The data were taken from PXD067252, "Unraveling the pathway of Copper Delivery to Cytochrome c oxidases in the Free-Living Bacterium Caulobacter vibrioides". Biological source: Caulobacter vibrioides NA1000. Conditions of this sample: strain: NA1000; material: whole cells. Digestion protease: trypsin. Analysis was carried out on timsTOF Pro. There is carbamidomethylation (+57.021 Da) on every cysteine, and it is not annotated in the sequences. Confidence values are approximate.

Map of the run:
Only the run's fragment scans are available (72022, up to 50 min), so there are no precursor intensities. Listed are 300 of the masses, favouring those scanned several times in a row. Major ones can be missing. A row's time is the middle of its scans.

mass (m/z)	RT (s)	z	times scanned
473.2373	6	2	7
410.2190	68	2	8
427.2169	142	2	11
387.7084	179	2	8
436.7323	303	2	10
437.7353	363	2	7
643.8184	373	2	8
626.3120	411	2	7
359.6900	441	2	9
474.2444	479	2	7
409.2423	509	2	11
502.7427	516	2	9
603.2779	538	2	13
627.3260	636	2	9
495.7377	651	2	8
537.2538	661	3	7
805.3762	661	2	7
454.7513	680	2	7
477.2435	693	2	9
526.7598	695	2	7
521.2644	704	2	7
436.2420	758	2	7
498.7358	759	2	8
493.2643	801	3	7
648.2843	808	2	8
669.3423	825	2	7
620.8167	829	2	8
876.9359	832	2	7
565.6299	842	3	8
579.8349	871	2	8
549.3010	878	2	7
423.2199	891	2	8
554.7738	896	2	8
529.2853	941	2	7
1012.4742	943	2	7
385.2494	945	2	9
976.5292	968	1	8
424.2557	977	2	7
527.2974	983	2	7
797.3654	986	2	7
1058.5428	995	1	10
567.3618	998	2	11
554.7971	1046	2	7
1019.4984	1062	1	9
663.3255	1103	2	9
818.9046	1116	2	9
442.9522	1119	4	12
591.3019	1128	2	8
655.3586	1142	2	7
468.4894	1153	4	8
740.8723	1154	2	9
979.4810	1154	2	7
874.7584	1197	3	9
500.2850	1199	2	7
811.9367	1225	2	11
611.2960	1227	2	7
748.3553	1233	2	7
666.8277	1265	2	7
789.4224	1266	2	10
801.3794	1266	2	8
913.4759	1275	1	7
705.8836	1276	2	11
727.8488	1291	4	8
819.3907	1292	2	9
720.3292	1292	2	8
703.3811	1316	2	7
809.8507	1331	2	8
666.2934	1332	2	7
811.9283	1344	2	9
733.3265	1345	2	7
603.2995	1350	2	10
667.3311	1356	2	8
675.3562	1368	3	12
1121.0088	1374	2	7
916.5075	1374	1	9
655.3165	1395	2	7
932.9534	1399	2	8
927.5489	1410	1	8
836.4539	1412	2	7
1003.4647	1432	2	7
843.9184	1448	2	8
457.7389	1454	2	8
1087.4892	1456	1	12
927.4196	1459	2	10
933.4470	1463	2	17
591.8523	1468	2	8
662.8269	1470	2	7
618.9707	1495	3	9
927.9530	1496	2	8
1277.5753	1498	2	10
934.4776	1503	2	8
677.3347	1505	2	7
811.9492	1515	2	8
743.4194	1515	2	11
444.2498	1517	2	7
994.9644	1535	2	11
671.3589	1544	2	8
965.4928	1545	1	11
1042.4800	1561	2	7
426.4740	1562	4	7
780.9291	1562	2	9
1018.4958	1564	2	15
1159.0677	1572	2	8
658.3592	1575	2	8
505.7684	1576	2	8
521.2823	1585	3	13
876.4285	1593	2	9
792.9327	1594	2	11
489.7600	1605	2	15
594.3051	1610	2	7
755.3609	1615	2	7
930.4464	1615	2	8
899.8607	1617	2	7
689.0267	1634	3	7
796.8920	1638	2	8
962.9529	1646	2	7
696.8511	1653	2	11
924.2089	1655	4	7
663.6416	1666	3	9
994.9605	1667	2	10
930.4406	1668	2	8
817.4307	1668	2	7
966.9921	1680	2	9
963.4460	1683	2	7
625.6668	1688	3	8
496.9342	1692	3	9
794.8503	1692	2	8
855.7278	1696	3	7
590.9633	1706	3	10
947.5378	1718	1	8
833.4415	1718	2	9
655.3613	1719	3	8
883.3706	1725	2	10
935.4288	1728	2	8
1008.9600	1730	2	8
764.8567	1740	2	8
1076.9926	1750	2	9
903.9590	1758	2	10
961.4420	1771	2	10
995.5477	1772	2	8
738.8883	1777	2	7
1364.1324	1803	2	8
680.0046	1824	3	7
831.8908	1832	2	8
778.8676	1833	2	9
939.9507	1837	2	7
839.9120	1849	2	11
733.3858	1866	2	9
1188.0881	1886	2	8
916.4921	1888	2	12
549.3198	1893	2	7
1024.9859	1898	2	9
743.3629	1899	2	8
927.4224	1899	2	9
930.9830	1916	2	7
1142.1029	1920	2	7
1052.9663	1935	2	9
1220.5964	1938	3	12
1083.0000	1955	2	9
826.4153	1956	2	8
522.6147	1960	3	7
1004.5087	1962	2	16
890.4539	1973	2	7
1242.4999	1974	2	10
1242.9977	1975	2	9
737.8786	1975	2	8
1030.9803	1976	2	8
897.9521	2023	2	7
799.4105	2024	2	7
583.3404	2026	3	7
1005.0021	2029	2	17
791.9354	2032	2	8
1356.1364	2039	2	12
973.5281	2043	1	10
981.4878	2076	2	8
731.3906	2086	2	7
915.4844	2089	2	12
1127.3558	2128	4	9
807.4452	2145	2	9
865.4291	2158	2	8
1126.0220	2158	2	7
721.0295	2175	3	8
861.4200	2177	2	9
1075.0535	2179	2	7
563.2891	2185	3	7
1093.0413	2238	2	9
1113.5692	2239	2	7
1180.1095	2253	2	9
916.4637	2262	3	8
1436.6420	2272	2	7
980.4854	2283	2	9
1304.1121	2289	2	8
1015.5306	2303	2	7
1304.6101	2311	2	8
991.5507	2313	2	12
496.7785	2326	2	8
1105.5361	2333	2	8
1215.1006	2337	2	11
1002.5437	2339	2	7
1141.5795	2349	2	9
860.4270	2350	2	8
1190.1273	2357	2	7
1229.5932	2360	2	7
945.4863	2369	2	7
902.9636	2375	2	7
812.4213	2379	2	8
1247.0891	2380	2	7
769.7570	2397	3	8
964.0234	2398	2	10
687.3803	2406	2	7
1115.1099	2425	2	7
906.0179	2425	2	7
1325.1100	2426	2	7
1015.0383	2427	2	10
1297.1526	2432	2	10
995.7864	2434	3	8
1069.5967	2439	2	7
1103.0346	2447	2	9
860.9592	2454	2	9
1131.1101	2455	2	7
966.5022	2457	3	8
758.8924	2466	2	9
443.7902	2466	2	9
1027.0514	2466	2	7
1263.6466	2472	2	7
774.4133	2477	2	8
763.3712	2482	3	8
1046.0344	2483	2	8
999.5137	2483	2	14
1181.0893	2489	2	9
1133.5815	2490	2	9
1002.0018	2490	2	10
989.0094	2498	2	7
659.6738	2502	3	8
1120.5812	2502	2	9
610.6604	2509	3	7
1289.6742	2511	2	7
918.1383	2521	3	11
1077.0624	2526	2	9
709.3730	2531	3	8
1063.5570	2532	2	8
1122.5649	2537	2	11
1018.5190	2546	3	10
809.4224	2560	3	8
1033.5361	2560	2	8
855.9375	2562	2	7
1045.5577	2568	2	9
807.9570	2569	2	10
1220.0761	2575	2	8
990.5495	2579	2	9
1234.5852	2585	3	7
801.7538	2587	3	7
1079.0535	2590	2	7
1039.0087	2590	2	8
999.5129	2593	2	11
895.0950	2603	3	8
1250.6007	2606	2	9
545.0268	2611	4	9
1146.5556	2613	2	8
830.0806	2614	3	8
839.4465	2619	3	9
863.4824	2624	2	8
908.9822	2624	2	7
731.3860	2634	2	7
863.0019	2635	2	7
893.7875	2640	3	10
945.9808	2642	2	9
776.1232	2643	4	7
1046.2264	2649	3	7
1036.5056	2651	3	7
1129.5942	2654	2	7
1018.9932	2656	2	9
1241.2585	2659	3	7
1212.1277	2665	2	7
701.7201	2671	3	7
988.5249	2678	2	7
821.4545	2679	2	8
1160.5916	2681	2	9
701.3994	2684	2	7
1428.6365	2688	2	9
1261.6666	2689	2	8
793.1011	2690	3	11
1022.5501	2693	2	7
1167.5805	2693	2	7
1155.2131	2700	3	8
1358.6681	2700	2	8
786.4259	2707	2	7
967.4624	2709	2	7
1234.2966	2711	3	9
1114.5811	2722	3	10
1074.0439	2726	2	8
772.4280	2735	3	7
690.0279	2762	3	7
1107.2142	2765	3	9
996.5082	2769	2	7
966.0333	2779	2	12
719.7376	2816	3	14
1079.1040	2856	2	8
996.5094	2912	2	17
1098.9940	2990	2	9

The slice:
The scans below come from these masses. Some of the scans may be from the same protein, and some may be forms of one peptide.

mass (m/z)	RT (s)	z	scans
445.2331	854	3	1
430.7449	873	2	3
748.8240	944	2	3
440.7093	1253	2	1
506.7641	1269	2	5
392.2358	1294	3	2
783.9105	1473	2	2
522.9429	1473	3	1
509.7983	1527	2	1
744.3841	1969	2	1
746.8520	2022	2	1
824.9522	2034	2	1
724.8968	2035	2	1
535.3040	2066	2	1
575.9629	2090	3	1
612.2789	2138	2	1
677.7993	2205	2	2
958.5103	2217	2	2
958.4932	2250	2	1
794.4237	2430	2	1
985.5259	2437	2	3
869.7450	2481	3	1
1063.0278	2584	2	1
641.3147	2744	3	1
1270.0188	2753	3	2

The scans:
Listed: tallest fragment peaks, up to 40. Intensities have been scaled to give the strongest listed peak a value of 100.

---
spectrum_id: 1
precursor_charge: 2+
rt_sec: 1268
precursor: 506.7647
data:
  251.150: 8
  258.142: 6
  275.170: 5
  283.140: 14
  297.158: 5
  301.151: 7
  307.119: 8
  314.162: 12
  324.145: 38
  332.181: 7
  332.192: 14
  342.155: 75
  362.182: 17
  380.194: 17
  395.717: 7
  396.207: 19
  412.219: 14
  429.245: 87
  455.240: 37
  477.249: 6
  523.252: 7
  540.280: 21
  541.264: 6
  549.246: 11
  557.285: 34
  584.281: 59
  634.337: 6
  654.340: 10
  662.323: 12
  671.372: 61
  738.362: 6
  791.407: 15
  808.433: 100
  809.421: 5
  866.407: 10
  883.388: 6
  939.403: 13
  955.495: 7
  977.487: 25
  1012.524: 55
Peak assignments: 251.150 int. HL, 258.142 y2-NH3, 275.170 y2, 283.140 int. PGQ, 314.162 a3, 324.145 b3-H2O, 332.192 y3, 342.155 b3, 362.182 int. HLE-H2O, 380.194 int. HLE, 395.717 y7-H2O 2+, 396.207 y7-NH3 2+, 412.219 y4-NH3, 429.245 y4, 455.240 b4, 540.280 y5-H2O, 541.264 y5-NH3, 584.281 b5, 654.340 y6-NH3, 671.372 y6, 738.362 b7, 791.407 y7-NH3, 808.433 y7, 866.407 b8, 955.495 y8, 1012.524 prec
Peptide matches:
  GFHLEPGQK	confident
From: Orotate phosphoribosyltransferase (pyrE, B8H621)

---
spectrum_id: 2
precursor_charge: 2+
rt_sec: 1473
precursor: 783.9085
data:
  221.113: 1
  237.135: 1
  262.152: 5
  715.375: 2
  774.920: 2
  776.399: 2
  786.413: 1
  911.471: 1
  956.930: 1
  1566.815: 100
Peak assignments: 237.135 b2, 262.152 y2, 715.375 y7, 774.920 prec-H2O 2+, 911.471 y9-NH3, 1566.815 prec
Peptide matches:
  VHMASIGRPLAGDSR	possible
From: Ribosomal large subunit pseudouridine synthase C (CCNA_01343, A0A0H3C7P0), if the peptide is right

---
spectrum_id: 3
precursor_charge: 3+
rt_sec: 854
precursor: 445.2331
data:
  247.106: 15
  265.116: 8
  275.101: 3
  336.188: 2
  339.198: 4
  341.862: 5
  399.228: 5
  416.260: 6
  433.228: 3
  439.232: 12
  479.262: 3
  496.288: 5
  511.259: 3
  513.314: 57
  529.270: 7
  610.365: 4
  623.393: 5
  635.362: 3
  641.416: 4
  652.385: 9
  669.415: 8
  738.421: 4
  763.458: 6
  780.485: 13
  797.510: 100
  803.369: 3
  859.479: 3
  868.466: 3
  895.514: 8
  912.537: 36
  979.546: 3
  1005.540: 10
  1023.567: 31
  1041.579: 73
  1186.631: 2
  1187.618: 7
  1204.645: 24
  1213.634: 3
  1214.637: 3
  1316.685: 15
Peak assignments: 265.116 a2, 275.101 b2-H2O, 416.260 y3, 439.232 prec-H2O 3+, 496.288 y4-NH3, 513.314 y4, 529.270 int. EDKR, 652.385 y5-NH3, 669.415 y5, 780.485 y6-NH3, 797.510 y6, 803.369 b6-H2O, 895.514 y7-NH3, 912.537 y7, 1023.567 y8-H2O, 1041.579 y8, 1186.631 y9-H2O, 1187.618 y9-NH3, 1204.645 y9
Peptide matches:
  EYEDKRPLQR	confident
From: Glutathione S-transferase (CCNA_01376, A0A0H3C976)

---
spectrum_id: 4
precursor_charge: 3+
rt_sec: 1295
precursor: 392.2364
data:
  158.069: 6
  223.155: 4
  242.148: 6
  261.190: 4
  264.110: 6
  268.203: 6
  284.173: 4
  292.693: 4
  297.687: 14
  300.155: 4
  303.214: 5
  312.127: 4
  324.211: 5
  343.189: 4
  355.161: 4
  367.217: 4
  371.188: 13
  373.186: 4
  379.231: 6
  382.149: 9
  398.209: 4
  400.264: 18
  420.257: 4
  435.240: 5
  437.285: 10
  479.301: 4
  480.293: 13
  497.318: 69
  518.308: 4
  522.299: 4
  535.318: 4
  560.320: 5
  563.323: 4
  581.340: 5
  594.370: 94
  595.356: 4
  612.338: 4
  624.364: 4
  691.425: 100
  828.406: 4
Peak assignments: 242.148 int. GAI, 297.687 y5 2+, 300.155 b3, 303.214 y2, 371.188 b4, 379.231 int. AIPP, 400.264 y3, 420.257 int. PPPK, 480.293 y4-NH3, 497.318 y4, 522.299 y10-H2O 2+, 563.323 b6-H2O, 594.370 y5, 691.425 y6
Peptide matches:
  IEGAIPPPPKR	confident
From: Phosphonates transport system permease protein phnE (CCNA_00368, A0A0H3C553)

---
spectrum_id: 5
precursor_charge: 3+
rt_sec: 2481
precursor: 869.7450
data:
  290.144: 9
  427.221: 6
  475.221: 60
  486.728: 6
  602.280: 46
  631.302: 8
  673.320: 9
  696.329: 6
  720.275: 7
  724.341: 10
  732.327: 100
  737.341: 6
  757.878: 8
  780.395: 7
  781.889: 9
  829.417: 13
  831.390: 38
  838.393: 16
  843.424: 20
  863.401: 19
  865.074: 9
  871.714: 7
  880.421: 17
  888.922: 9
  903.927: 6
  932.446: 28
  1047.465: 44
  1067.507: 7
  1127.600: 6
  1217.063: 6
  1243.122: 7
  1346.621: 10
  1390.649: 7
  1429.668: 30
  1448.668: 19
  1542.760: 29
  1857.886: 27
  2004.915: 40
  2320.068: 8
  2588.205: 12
Peak assignments: 290.144 y2, 475.221 y4, 602.280 b6, 631.302 y11 2+, 724.341 b14 2+, 732.327 y6, 737.341 y13-H2O 2+, 831.390 y7, 838.393 b16 2+, 843.424 b9, 880.421 b17-NH3 2+, 888.922 b17 2+, 932.446 y8, 1047.465 y9, 1217.063 b23 2+, 1346.621 b13, 1390.649 y12, 1429.668 b14-H2O, 1542.760 b15-H2O, 1857.886 b18-H2O, 2004.915 b19
Peptide matches:
  KTDDAAGLACLTETLDTVEQGQDR	confident
From: GumN superfamily protein (CCNA_00733, A0A0H3C5F2)

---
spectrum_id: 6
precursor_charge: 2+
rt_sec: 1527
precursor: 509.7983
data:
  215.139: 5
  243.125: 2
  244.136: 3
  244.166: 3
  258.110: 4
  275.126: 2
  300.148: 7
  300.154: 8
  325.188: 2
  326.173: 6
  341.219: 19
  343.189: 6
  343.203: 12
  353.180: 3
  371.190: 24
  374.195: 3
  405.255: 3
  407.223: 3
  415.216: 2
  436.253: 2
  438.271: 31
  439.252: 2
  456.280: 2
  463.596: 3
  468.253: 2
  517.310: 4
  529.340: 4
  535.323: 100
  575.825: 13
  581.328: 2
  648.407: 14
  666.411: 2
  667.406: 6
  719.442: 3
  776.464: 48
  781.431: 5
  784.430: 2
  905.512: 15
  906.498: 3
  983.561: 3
Compared with scan 4, this peptide measures about 156.11 Da lighter. Shared peaks include that scan's b3 and b4. Shifted by that mass: that scan's y4 to 341.219 (y3 here), y5 to 438.271 (y4 here), y6 to 535.323 (y5 here).
Peak assignments: 215.139 a2, 244.166 y2, 258.110 int. EGA, 300.154 b3, 341.219 y3, 353.180 b4-H2O, 371.190 b4, 438.271 y4, 535.323 y5, 581.328 b6, 648.407 y6, 719.442 y7, 776.464 y8, 905.512 y9
Peptide matches:
  IEGAIPPPPK	confident
From: Phosphonates transport system permease protein phnE (CCNA_00368, A0A0H3C553)

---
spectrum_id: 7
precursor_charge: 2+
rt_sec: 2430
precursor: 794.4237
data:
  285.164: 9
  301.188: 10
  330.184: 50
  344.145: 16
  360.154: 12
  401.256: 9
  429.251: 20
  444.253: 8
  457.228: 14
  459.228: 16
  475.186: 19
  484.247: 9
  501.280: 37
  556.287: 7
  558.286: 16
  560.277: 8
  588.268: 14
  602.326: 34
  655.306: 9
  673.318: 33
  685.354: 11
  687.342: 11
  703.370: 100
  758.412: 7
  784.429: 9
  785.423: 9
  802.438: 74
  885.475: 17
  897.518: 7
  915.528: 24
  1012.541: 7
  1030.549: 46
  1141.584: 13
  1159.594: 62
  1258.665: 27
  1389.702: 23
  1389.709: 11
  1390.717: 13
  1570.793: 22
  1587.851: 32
Peak assignments: 330.184 b3, 344.145 int. VED, 401.256 a4, 429.251 b4, 444.253 y4, 457.228 int. VEDI, 459.228 int. VMVE, 475.186 int. MVED, 484.247 y5-NH3, 501.280 y5, 558.286 b5, 602.326 y6, 655.306 b6-H2O, 673.318 b6, 685.354 y7-H2O, 703.370 y7, 784.429 y8-H2O, 785.423 prec-H2O 2+, 802.438 y8, 885.475 b8, 897.518 y9-H2O, 915.528 y9, 1012.541 y10-H2O, 1030.549 y10, 1141.584 y11-H2O, 1159.594 y11, 1258.665 y12, 1389.702 y13, 1390.717 y13 iso1
Peptide matches:
  VVMVEDIVTTGLS[Dehydrated]SR	possible
  VVMVEDIVTTGLSS[Dehydrated]R	possible
From: Orotate phosphoribosyltransferase (pyrE, B8H621)

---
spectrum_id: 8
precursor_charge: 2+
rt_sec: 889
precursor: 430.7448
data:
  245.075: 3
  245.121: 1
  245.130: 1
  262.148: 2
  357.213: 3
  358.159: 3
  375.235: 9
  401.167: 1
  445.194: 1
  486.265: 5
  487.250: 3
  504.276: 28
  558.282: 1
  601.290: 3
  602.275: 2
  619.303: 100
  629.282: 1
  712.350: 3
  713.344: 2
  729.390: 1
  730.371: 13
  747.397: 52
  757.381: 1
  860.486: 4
Peak assignments: 245.075 int. DE, 245.121 y2-NH3, 262.148 y2, 357.213 b3, 358.159 int. DEL, 375.235 y3, 445.194 int. DELS, 486.265 b4, 487.250 y4-NH3, 504.276 y4, 601.290 y5-H2O, 602.275 y5-NH3, 619.303 y5, 729.390 y6-H2O, 730.371 y6-NH3, 747.397 y6, 860.486 prec
Peptide matches:
  IKDELSR	confident
From: Polyhydroxyalkanoic acid system protein (CCNA_03213, A0A0H3CCJ7)

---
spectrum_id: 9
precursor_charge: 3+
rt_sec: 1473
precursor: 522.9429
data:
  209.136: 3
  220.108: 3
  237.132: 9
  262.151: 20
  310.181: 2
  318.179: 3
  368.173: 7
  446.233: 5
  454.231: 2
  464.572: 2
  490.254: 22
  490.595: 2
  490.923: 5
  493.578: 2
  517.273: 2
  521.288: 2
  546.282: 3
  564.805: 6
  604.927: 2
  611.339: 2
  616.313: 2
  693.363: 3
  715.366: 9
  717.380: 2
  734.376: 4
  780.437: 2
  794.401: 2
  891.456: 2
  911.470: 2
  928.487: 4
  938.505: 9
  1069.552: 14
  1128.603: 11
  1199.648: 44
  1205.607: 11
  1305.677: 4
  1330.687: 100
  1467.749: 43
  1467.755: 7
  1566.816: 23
Peak assignments: 209.136 a2, 220.108 b4 2+, 237.132 b2, 262.151 y2, 368.173 b3, 517.273 prec-NH3 3+, 521.288 y10 2+, 564.805 y11 2+, 715.366 y7, 734.376 y14 2+, 911.470 y9-NH3, 928.487 y9, 1128.603 y11, 1199.648 y12, 1305.677 b13, 1330.687 y13, 1467.749 y14, 1566.816 prec
Peptide matches:
  VHMASIGRPLAGDSR	confident
From: Ribosomal large subunit pseudouridine synthase C (CCNA_01343, A0A0H3C7P0)

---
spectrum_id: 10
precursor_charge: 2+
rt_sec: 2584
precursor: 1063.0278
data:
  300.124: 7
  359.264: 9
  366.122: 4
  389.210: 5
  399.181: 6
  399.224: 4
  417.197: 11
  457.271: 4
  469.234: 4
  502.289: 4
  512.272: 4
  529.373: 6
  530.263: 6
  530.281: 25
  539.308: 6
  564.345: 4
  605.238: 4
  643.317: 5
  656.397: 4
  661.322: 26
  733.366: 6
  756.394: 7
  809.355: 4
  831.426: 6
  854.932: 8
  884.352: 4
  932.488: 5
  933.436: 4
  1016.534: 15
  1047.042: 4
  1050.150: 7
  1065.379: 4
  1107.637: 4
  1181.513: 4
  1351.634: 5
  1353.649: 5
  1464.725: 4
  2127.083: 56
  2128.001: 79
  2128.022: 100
Peak assignments: 359.264 y3, 417.197 b4, 502.289 a5, 512.272 b5-H2O, 529.373 y5, 530.281 b5, 643.317 b6-H2O, 661.322 b6, 756.394 b7-H2O, 831.426 b8, 854.932 y16 2+, 1016.534 y10, 1351.634 y13, 1464.725 y14
Peptide matches:
  DTTVLMIGDYSNGNDGLVLK	probable
From: ABC transporter substrate-binding protein (CCNA_01909, A0A0H3C925)

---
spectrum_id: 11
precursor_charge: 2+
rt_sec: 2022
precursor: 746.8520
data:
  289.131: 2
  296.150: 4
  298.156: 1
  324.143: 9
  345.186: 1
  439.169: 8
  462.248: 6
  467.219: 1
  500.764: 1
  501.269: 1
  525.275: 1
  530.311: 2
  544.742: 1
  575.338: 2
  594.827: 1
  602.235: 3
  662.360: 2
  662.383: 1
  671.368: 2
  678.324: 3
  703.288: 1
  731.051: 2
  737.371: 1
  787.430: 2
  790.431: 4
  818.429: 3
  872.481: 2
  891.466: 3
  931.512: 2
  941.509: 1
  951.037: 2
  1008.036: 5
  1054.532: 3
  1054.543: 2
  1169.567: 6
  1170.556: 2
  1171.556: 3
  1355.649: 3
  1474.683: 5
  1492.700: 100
Peak assignments: 289.131 y2-NH3, 296.150 a2, 324.143 b2, 439.169 b3, 462.248 y4, 544.742 b9 2+, 575.338 y5, 602.235 b4, 662.360 y6, 678.324 y11 2+, 703.288 b5, 790.431 y7, 891.466 y8, 1054.532 y9, 1169.567 y10, 1355.649 y11, 1492.700 prec
Peptide matches:
  HWDYTQSIGVMR	confident
From: VWA domain-containing protein (CCNA_02155, A0A0H3C952)

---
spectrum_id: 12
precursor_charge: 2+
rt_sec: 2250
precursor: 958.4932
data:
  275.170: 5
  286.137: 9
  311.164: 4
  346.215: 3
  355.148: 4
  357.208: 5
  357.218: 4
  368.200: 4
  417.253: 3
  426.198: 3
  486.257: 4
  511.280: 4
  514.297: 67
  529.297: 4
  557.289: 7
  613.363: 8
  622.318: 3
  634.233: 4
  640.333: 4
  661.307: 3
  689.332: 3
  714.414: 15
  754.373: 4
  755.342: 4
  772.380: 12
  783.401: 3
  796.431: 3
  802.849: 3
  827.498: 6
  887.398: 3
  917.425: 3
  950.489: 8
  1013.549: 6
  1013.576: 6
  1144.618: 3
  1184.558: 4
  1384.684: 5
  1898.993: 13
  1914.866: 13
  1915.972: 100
Peak assignments: 275.170 y3, 286.137 b3, 346.215 y4, 417.253 y5, 486.257 b5, 514.297 y6, 529.297 a6, 557.289 b6, 613.363 y7, 640.333 b7-H2O, 714.414 y8, 754.373 b8-H2O, 755.342 b8-NH3, 772.380 b8, 827.498 y9, 1013.549 y11, 1144.618 y12, 1184.558 b12-H2O, 1384.684 b14-H2O, 1915.972 prec
Peptide matches:
  LDGVTATNMDALTVPAAAGK	confident
From: ABC transporter substrate-binding protein (CCNA_01909, A0A0H3C925)

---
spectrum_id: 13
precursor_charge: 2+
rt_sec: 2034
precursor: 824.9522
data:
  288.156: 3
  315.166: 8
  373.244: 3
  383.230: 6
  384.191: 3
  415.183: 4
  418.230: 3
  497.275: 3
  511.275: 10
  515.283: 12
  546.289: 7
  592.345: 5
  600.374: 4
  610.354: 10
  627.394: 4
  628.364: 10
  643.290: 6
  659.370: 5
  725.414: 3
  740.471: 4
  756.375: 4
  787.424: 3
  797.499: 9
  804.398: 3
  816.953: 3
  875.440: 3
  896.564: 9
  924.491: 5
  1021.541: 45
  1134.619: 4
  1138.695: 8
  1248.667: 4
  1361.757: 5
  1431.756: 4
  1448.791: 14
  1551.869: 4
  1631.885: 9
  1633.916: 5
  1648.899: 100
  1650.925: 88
Peak assignments: 288.156 b3, 315.166 int. SIN, 383.230 b4-H2O, 418.230 y4, 497.275 b5-H2O, 511.275 y10 2+, 515.283 b5, 546.289 y6, 600.374 a6, 610.354 b6-H2O, 628.364 b6, 659.370 y7, 725.414 b7, 787.424 y8, 924.491 y9, 1021.541 y10, 1134.619 y11, 1248.667 y12, 1361.757 y13, 1431.756 b14, 1448.791 y14, 1648.899 prec
Peptide matches:
  TVSINIPHQLGAAEAK	confident
From: Polyhydroxyalkanoic acid system protein (CCNA_03213, A0A0H3CCJ7)

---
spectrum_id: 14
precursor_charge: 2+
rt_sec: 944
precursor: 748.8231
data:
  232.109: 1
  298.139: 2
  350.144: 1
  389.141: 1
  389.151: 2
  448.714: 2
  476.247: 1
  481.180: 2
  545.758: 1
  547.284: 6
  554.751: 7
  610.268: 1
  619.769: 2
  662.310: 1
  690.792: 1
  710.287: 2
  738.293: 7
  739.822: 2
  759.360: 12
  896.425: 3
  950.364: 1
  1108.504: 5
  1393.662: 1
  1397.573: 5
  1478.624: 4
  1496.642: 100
Peak assignments: 232.109 a2, 350.144 int. PDH, 389.151 b3, 448.714 y8 2+, 476.247 y4, 545.758 y10-H2O 2+, 547.284 y5, 554.751 y10 2+, 610.268 y11-H2O 2+, 662.310 y6, 738.293 b6, 739.822 prec-H2O 2+, 759.360 y7, 896.425 y8, 950.364 b8, 1108.504 y10, 1397.573 y12, 1496.642 prec
Peptide matches:
  VCEPDHPDAETAR	confident
From: Ribosomal large subunit pseudouridine synthase C (CCNA_01343, A0A0H3C7P0)

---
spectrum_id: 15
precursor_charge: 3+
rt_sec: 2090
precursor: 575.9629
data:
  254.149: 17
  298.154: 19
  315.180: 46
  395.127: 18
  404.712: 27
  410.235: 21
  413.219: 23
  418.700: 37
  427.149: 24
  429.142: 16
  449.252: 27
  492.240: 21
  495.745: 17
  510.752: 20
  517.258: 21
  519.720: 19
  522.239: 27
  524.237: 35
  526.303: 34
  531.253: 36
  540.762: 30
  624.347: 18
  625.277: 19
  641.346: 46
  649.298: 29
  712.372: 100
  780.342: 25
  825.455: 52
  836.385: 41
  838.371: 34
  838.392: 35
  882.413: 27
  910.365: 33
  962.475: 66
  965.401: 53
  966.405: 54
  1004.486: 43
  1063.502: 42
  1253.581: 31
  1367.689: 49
Peak assignments: 254.149 b3-H2O, 404.712 y7-NH3 2+, 413.219 y3, 526.303 y4, 641.346 y5, 712.372 y6, 825.455 y7, 1367.689 y13
Peptide matches:
  LGTSLGDADAIADLHTR	probable
From: Acetyltransferase (CCNA_01537, A0A0H3C6U6)

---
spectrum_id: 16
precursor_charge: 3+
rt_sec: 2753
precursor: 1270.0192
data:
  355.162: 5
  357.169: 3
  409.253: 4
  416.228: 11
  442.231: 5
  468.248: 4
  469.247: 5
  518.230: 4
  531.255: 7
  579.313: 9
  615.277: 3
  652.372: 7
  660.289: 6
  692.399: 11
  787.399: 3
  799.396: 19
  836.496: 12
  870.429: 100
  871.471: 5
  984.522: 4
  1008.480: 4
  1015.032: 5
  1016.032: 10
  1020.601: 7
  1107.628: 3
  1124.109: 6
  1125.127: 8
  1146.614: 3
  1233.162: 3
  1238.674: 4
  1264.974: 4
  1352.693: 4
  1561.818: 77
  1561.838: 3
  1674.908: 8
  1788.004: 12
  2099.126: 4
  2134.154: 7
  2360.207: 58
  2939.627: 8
Peak assignments: 355.162 int. PADA, 416.228 y4, 442.231 b5, 468.248 int. PADAL, 531.255 y5, 579.313 int. PPELAA, 615.277 int. PAYPAD, 652.372 b7, 660.289 y6, 836.496 b9, 870.429 y8, 1015.032 y20 2+, 1020.601 b11, 1107.628 b12, 1238.674 y12, 1561.818 y15, 1674.908 y16, 2134.154 b22, 2360.207 y23
Peptide matches:
  ADVGVPLIALASLEVPAYPADALPPELAAIPIEDPGSR	probable
From: Orotate phosphoribosyltransferase (pyrE, B8H621)

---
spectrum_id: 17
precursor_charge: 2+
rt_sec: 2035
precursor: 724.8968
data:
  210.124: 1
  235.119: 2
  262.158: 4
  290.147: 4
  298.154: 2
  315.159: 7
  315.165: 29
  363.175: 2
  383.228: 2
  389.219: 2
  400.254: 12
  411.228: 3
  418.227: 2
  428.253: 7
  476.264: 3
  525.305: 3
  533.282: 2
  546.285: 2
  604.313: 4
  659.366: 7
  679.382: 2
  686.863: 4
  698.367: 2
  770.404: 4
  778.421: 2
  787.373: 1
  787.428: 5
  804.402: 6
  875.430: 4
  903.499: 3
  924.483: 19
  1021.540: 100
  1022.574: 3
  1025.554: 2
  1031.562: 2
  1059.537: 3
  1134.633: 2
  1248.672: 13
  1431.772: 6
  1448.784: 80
Compared with scan 13, this peptide measures about 200.11 Da lighter. The peaks in common include that scan's y4, y6, y7, y8, y9, y10, y11 and y12. Moved by the same mass: scan 13's b5 to 315.165 (b3 here), b6 to 428.253 (b4 here), b7 to 525.305 (b5 here).
Peak assignments: 235.119 int. PH, 315.165 b3, 363.175 int. PHQ, 400.254 a4, 411.228 b4-NH3, 418.227 y4, 428.253 b4, 525.305 b5, 533.282 int. PHQLG, 546.285 y6, 659.366 y7, 770.404 y8-NH3, 787.428 y8, 903.499 b8, 924.483 y9, 1021.540 y10, 1031.562 b10, 1134.633 y11, 1248.672 y12, 1448.784 prec
Peptide matches:
  SINIPHQLGAAEAK	confident
From: Polyhydroxyalkanoic acid system protein (CCNA_03213, A0A0H3CCJ7)

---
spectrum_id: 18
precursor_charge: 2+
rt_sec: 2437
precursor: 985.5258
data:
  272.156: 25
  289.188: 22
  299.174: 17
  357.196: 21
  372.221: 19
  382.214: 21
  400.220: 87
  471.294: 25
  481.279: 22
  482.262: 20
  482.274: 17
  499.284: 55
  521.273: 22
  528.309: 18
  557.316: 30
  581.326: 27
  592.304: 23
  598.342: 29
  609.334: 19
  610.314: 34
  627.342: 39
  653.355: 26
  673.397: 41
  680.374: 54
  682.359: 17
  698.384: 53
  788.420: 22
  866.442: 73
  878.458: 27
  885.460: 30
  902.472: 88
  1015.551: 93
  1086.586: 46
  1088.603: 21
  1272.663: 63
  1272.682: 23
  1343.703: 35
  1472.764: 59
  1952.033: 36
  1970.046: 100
Peak assignments: none
Peptide matches: unassigned

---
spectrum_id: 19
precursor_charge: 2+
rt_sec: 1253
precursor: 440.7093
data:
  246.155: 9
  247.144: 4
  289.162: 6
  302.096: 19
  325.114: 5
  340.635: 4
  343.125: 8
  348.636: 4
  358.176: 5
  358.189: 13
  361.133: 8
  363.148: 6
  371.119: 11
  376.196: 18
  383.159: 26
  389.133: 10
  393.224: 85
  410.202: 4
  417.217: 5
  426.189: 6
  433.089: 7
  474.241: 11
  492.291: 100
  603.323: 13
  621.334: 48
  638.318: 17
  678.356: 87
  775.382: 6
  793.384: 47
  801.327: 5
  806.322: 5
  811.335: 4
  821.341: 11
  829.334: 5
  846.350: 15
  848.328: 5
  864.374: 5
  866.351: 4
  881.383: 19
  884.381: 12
Peak assignments: none
Peptide matches: no confident match

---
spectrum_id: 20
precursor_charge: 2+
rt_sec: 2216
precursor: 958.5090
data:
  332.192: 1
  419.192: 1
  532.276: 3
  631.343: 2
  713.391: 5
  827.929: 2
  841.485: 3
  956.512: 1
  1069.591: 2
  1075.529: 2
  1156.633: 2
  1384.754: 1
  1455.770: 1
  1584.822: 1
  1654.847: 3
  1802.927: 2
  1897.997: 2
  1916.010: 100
Peak assignments: 332.192 b3, 532.276 b5, 631.343 b6, 713.391 y7, 841.485 y8, 956.512 y9, 1069.591 y10, 1075.529 b10, 1156.633 y11, 1384.754 y13, 1455.770 y14, 1584.822 y15, 1802.927 y17, 1916.010 prec
Peptide matches:
  LFAEAVESIDKGPVEGVR	confident
From: Phosphonates transport system permease protein phnE (CCNA_00368, A0A0H3C553)

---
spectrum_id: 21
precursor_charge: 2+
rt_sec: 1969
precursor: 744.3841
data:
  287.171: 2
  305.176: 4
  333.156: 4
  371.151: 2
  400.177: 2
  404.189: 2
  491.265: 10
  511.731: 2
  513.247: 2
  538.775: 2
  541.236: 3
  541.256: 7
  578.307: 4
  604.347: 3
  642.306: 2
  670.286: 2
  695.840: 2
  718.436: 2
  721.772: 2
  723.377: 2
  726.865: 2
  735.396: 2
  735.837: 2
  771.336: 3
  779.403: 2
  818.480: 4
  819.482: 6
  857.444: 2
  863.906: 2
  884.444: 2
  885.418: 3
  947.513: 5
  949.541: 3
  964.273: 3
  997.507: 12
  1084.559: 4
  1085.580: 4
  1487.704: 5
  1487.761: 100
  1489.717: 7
Peak assignments: 287.171 y3-H2O, 305.176 y3, 333.156 b3, 404.189 b4, 491.265 y4, 541.256 b5, 578.307 y10 2+, 604.347 y5, 670.286 b6, 771.336 b7, 818.480 y7, 884.444 b8, 947.513 y8, 997.507 b9, 1084.559 y9, 1487.761 prec
Peptide matches:
  FANAHETLIWASK	confident
From: DNA methyltransferase CcrM (ccrMIM, B8GZ33)

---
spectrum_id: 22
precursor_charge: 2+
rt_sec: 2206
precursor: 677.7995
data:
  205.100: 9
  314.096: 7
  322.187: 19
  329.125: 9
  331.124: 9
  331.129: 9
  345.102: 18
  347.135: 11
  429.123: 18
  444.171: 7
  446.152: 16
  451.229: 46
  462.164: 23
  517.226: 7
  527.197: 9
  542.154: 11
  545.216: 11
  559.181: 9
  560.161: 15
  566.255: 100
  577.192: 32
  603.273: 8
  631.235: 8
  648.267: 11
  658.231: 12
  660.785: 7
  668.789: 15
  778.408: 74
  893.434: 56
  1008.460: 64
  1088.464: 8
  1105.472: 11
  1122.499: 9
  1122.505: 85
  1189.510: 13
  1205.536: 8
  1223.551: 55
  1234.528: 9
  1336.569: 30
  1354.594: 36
Peak assignments: 205.100 a2, 322.187 y2, 329.125 b3-H2O, 331.124 int. TND, 345.102 int. NDD, 347.135 b3, 444.171 int. NDDV, 446.152 int. TNDD, 451.229 y3, 462.164 b4, 559.181 b5-H2O, 560.161 b5-NH3, 566.255 y4, 577.192 b5, 603.273 y10-H2O 2+, 668.789 prec-H2O 2+, 778.408 y6, 893.434 y7, 1008.460 y8, 1105.472 y9-NH3, 1122.505 y9, 1205.536 y10-H2O, 1223.551 y10, 1354.594 prec
Peptide matches:
  MTNDDVLDEFR	confident
From: Orotate phosphoribosyltransferase (pyrE, B8H621)

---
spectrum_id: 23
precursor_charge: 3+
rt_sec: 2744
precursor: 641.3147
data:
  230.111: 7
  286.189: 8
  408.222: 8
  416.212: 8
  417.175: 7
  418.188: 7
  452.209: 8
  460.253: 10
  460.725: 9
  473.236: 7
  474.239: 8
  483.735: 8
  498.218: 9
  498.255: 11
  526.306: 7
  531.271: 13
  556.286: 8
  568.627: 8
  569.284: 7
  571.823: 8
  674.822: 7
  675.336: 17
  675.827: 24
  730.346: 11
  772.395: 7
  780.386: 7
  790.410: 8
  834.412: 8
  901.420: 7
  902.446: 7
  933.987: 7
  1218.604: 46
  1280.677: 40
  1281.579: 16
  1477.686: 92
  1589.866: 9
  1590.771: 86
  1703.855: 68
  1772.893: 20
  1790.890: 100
Peak assignments: 568.627 y14 3+, 674.822 y11 2+, 730.346 y12-H2O 2+, 772.395 y6-NH3, 1477.686 y12, 1590.771 y13, 1703.855 y14, 1790.890 y15
Peptide matches:
  MSLLEEAMVELTDRER	probable
From: RNA polymerase sigma factor RpoH (rpoH, B8H3C3)

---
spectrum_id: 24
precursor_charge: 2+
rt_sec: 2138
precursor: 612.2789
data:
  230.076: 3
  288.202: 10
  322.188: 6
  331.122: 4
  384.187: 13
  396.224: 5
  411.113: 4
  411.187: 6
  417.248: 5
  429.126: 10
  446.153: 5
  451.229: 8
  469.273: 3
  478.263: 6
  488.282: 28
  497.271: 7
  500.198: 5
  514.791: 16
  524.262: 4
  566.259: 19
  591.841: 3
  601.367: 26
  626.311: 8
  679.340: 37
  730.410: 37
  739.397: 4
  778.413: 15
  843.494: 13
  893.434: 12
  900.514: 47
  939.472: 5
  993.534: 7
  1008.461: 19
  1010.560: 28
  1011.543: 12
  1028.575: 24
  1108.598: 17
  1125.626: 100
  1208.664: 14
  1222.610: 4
Against scan 22, this peptide measures about 131.04 Da lighter. Recurring here: that scan's y2, y3, y4, y6, y7 and y8. Moved by the same mass: scan 22's b4 to 331.122 (b3 here), b5 to 446.153 (b4 here).
Peak assignments: 322.188 y2, 331.122 b3, 429.126 b4-NH3, 446.153 b4, 451.229 y3, 566.259 y4, 679.340 y5, 778.413 y6, 893.434 y7, 1008.461 y8
Peptide matches:
  TNDDVLDEFR	confident
From: Orotate phosphoribosyltransferase (pyrE, B8H621)

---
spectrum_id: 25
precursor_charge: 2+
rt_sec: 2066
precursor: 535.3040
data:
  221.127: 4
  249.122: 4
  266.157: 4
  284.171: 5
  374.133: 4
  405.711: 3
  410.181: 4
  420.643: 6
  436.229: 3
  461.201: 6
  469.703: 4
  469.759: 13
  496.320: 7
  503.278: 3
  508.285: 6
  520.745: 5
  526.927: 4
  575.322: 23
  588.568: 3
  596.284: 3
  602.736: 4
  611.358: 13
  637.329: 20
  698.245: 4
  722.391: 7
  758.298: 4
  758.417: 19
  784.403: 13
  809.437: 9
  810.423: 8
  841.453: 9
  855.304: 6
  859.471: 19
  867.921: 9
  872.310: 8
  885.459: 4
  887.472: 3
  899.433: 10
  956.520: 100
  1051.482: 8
Peak assignments: 221.127 int. TF-CO, 249.122 int. TF, 284.171 y2, 461.201 int. PTFD, 469.759 y8-H2O 2+, 496.320 y4, 611.358 y5, 758.417 y6, 841.453 y7-H2O, 859.471 y7, 956.520 y8
Peptide matches:
  IPTFDVLHK	confident
From: VWA domain-containing protein (CCNA_02155, A0A0H3C952)

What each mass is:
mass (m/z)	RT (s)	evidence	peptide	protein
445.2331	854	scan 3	EYEDKRPLQR	Glutathione S-transferase (A0A0H3C976)
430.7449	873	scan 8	IKDELSR	Polyhydroxyalkanoic acid system protein (A0A0H3CCJ7)
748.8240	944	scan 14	VCEPDHPDAETAR	Ribosomal large subunit pseudouridine synthase C (A0A0H3C7P0)
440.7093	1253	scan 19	unknown	-
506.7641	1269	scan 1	GFHLEPGQK	pyrE
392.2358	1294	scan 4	IEGAIPPPPKR	Phosphonates transport system permease protein phnE (A0A0H3C553)
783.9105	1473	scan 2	VHMASIGRPLAGDSR (uncertain)	Ribosomal large subunit pseudouridine synthase C (A0A0H3C7P0), if the peptide is right
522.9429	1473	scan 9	VHMASIGRPLAGDSR	Ribosomal large subunit pseudouridine synthase C (A0A0H3C7P0)
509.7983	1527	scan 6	IEGAIPPPPK	Phosphonates transport system permease protein phnE (A0A0H3C553)
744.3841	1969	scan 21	FANAHETLIWASK	ccrMIM
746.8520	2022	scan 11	HWDYTQSIGVMR	VWA domain-containing protein (A0A0H3C952)
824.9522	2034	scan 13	TVSINIPHQLGAAEAK	Polyhydroxyalkanoic acid system protein (A0A0H3CCJ7)
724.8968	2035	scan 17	SINIPHQLGAAEAK	Polyhydroxyalkanoic acid system protein (A0A0H3CCJ7)
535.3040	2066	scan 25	IPTFDVLHK	VWA domain-containing protein (A0A0H3C952)
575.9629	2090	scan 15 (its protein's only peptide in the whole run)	LGTSLGDADAIADLHTR	Acetyltransferase (A0A0H3C6U6) (rests on one peptide)
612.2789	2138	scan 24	TNDDVLDEFR	pyrE
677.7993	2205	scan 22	MTNDDVLDEFR	pyrE
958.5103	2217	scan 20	LFAEAVESIDKGPVEGVR	Phosphonates transport system permease protein phnE (A0A0H3C553)
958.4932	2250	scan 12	LDGVTATNMDALTVPAAAGK	ABC transporter substrate-binding protein (A0A0H3C925)
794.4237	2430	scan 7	VVMVEDIVTTGLS[Dehydrated]SR (site uncertain)	pyrE
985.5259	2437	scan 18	unknown	-
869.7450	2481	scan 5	KTDDAAGLACLTETLDTVEQGQDR	GumN superfamily protein (A0A0H3C5F2)
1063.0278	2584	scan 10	DTTVLMIGDYSNGNDGLVLK	ABC transporter substrate-binding protein (A0A0H3C925)
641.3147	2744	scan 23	MSLLEEAMVELTDRER	rpoH
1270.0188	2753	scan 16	ADVGVPLIALASLEVPAYPADALPPELAAIPIEDPGSR	pyrE

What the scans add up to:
- Scans 1, 7, 16, 22 and 24: 5 peptides of Orotate phosphoribosyltransferase (pyrE, B8H621). These scans cover residues 1-11, 103-126 and 153-190 of its 194 residues.
- Scans 4, 6 and 20: 3 peptides of Phosphonates transport system permease protein phnE (CCNA_00368, A0A0H3C553). These scans cover residues 8-18 and 171-188 of its 278 residues.
- Scans 8, 13 and 17: 3 peptides of Polyhydroxyalkanoic acid system protein (CCNA_03213, A0A0H3CCJ7). These scans cover residues 4-19 and 89-95 of its 102 residues.
- Scans 9 and 14: 2 peptides of Ribosomal large subunit pseudouridine synthase C (CCNA_01343, A0A0H3C7P0). These scans cover residues 150-162 and 191-205 of its 270 residues. Scan 2 may belong here too.
- Scans 10 and 12: 2 peptides of ABC transporter substrate-binding protein (CCNA_01909, A0A0H3C925). These scans cover residues 98-137 of its 369 residues.
- Scans 11 and 25: 2 peptides of VWA domain-containing protein (CCNA_02155, A0A0H3C952). These scans cover residues 289-297 and 356-367 of its 392 residues.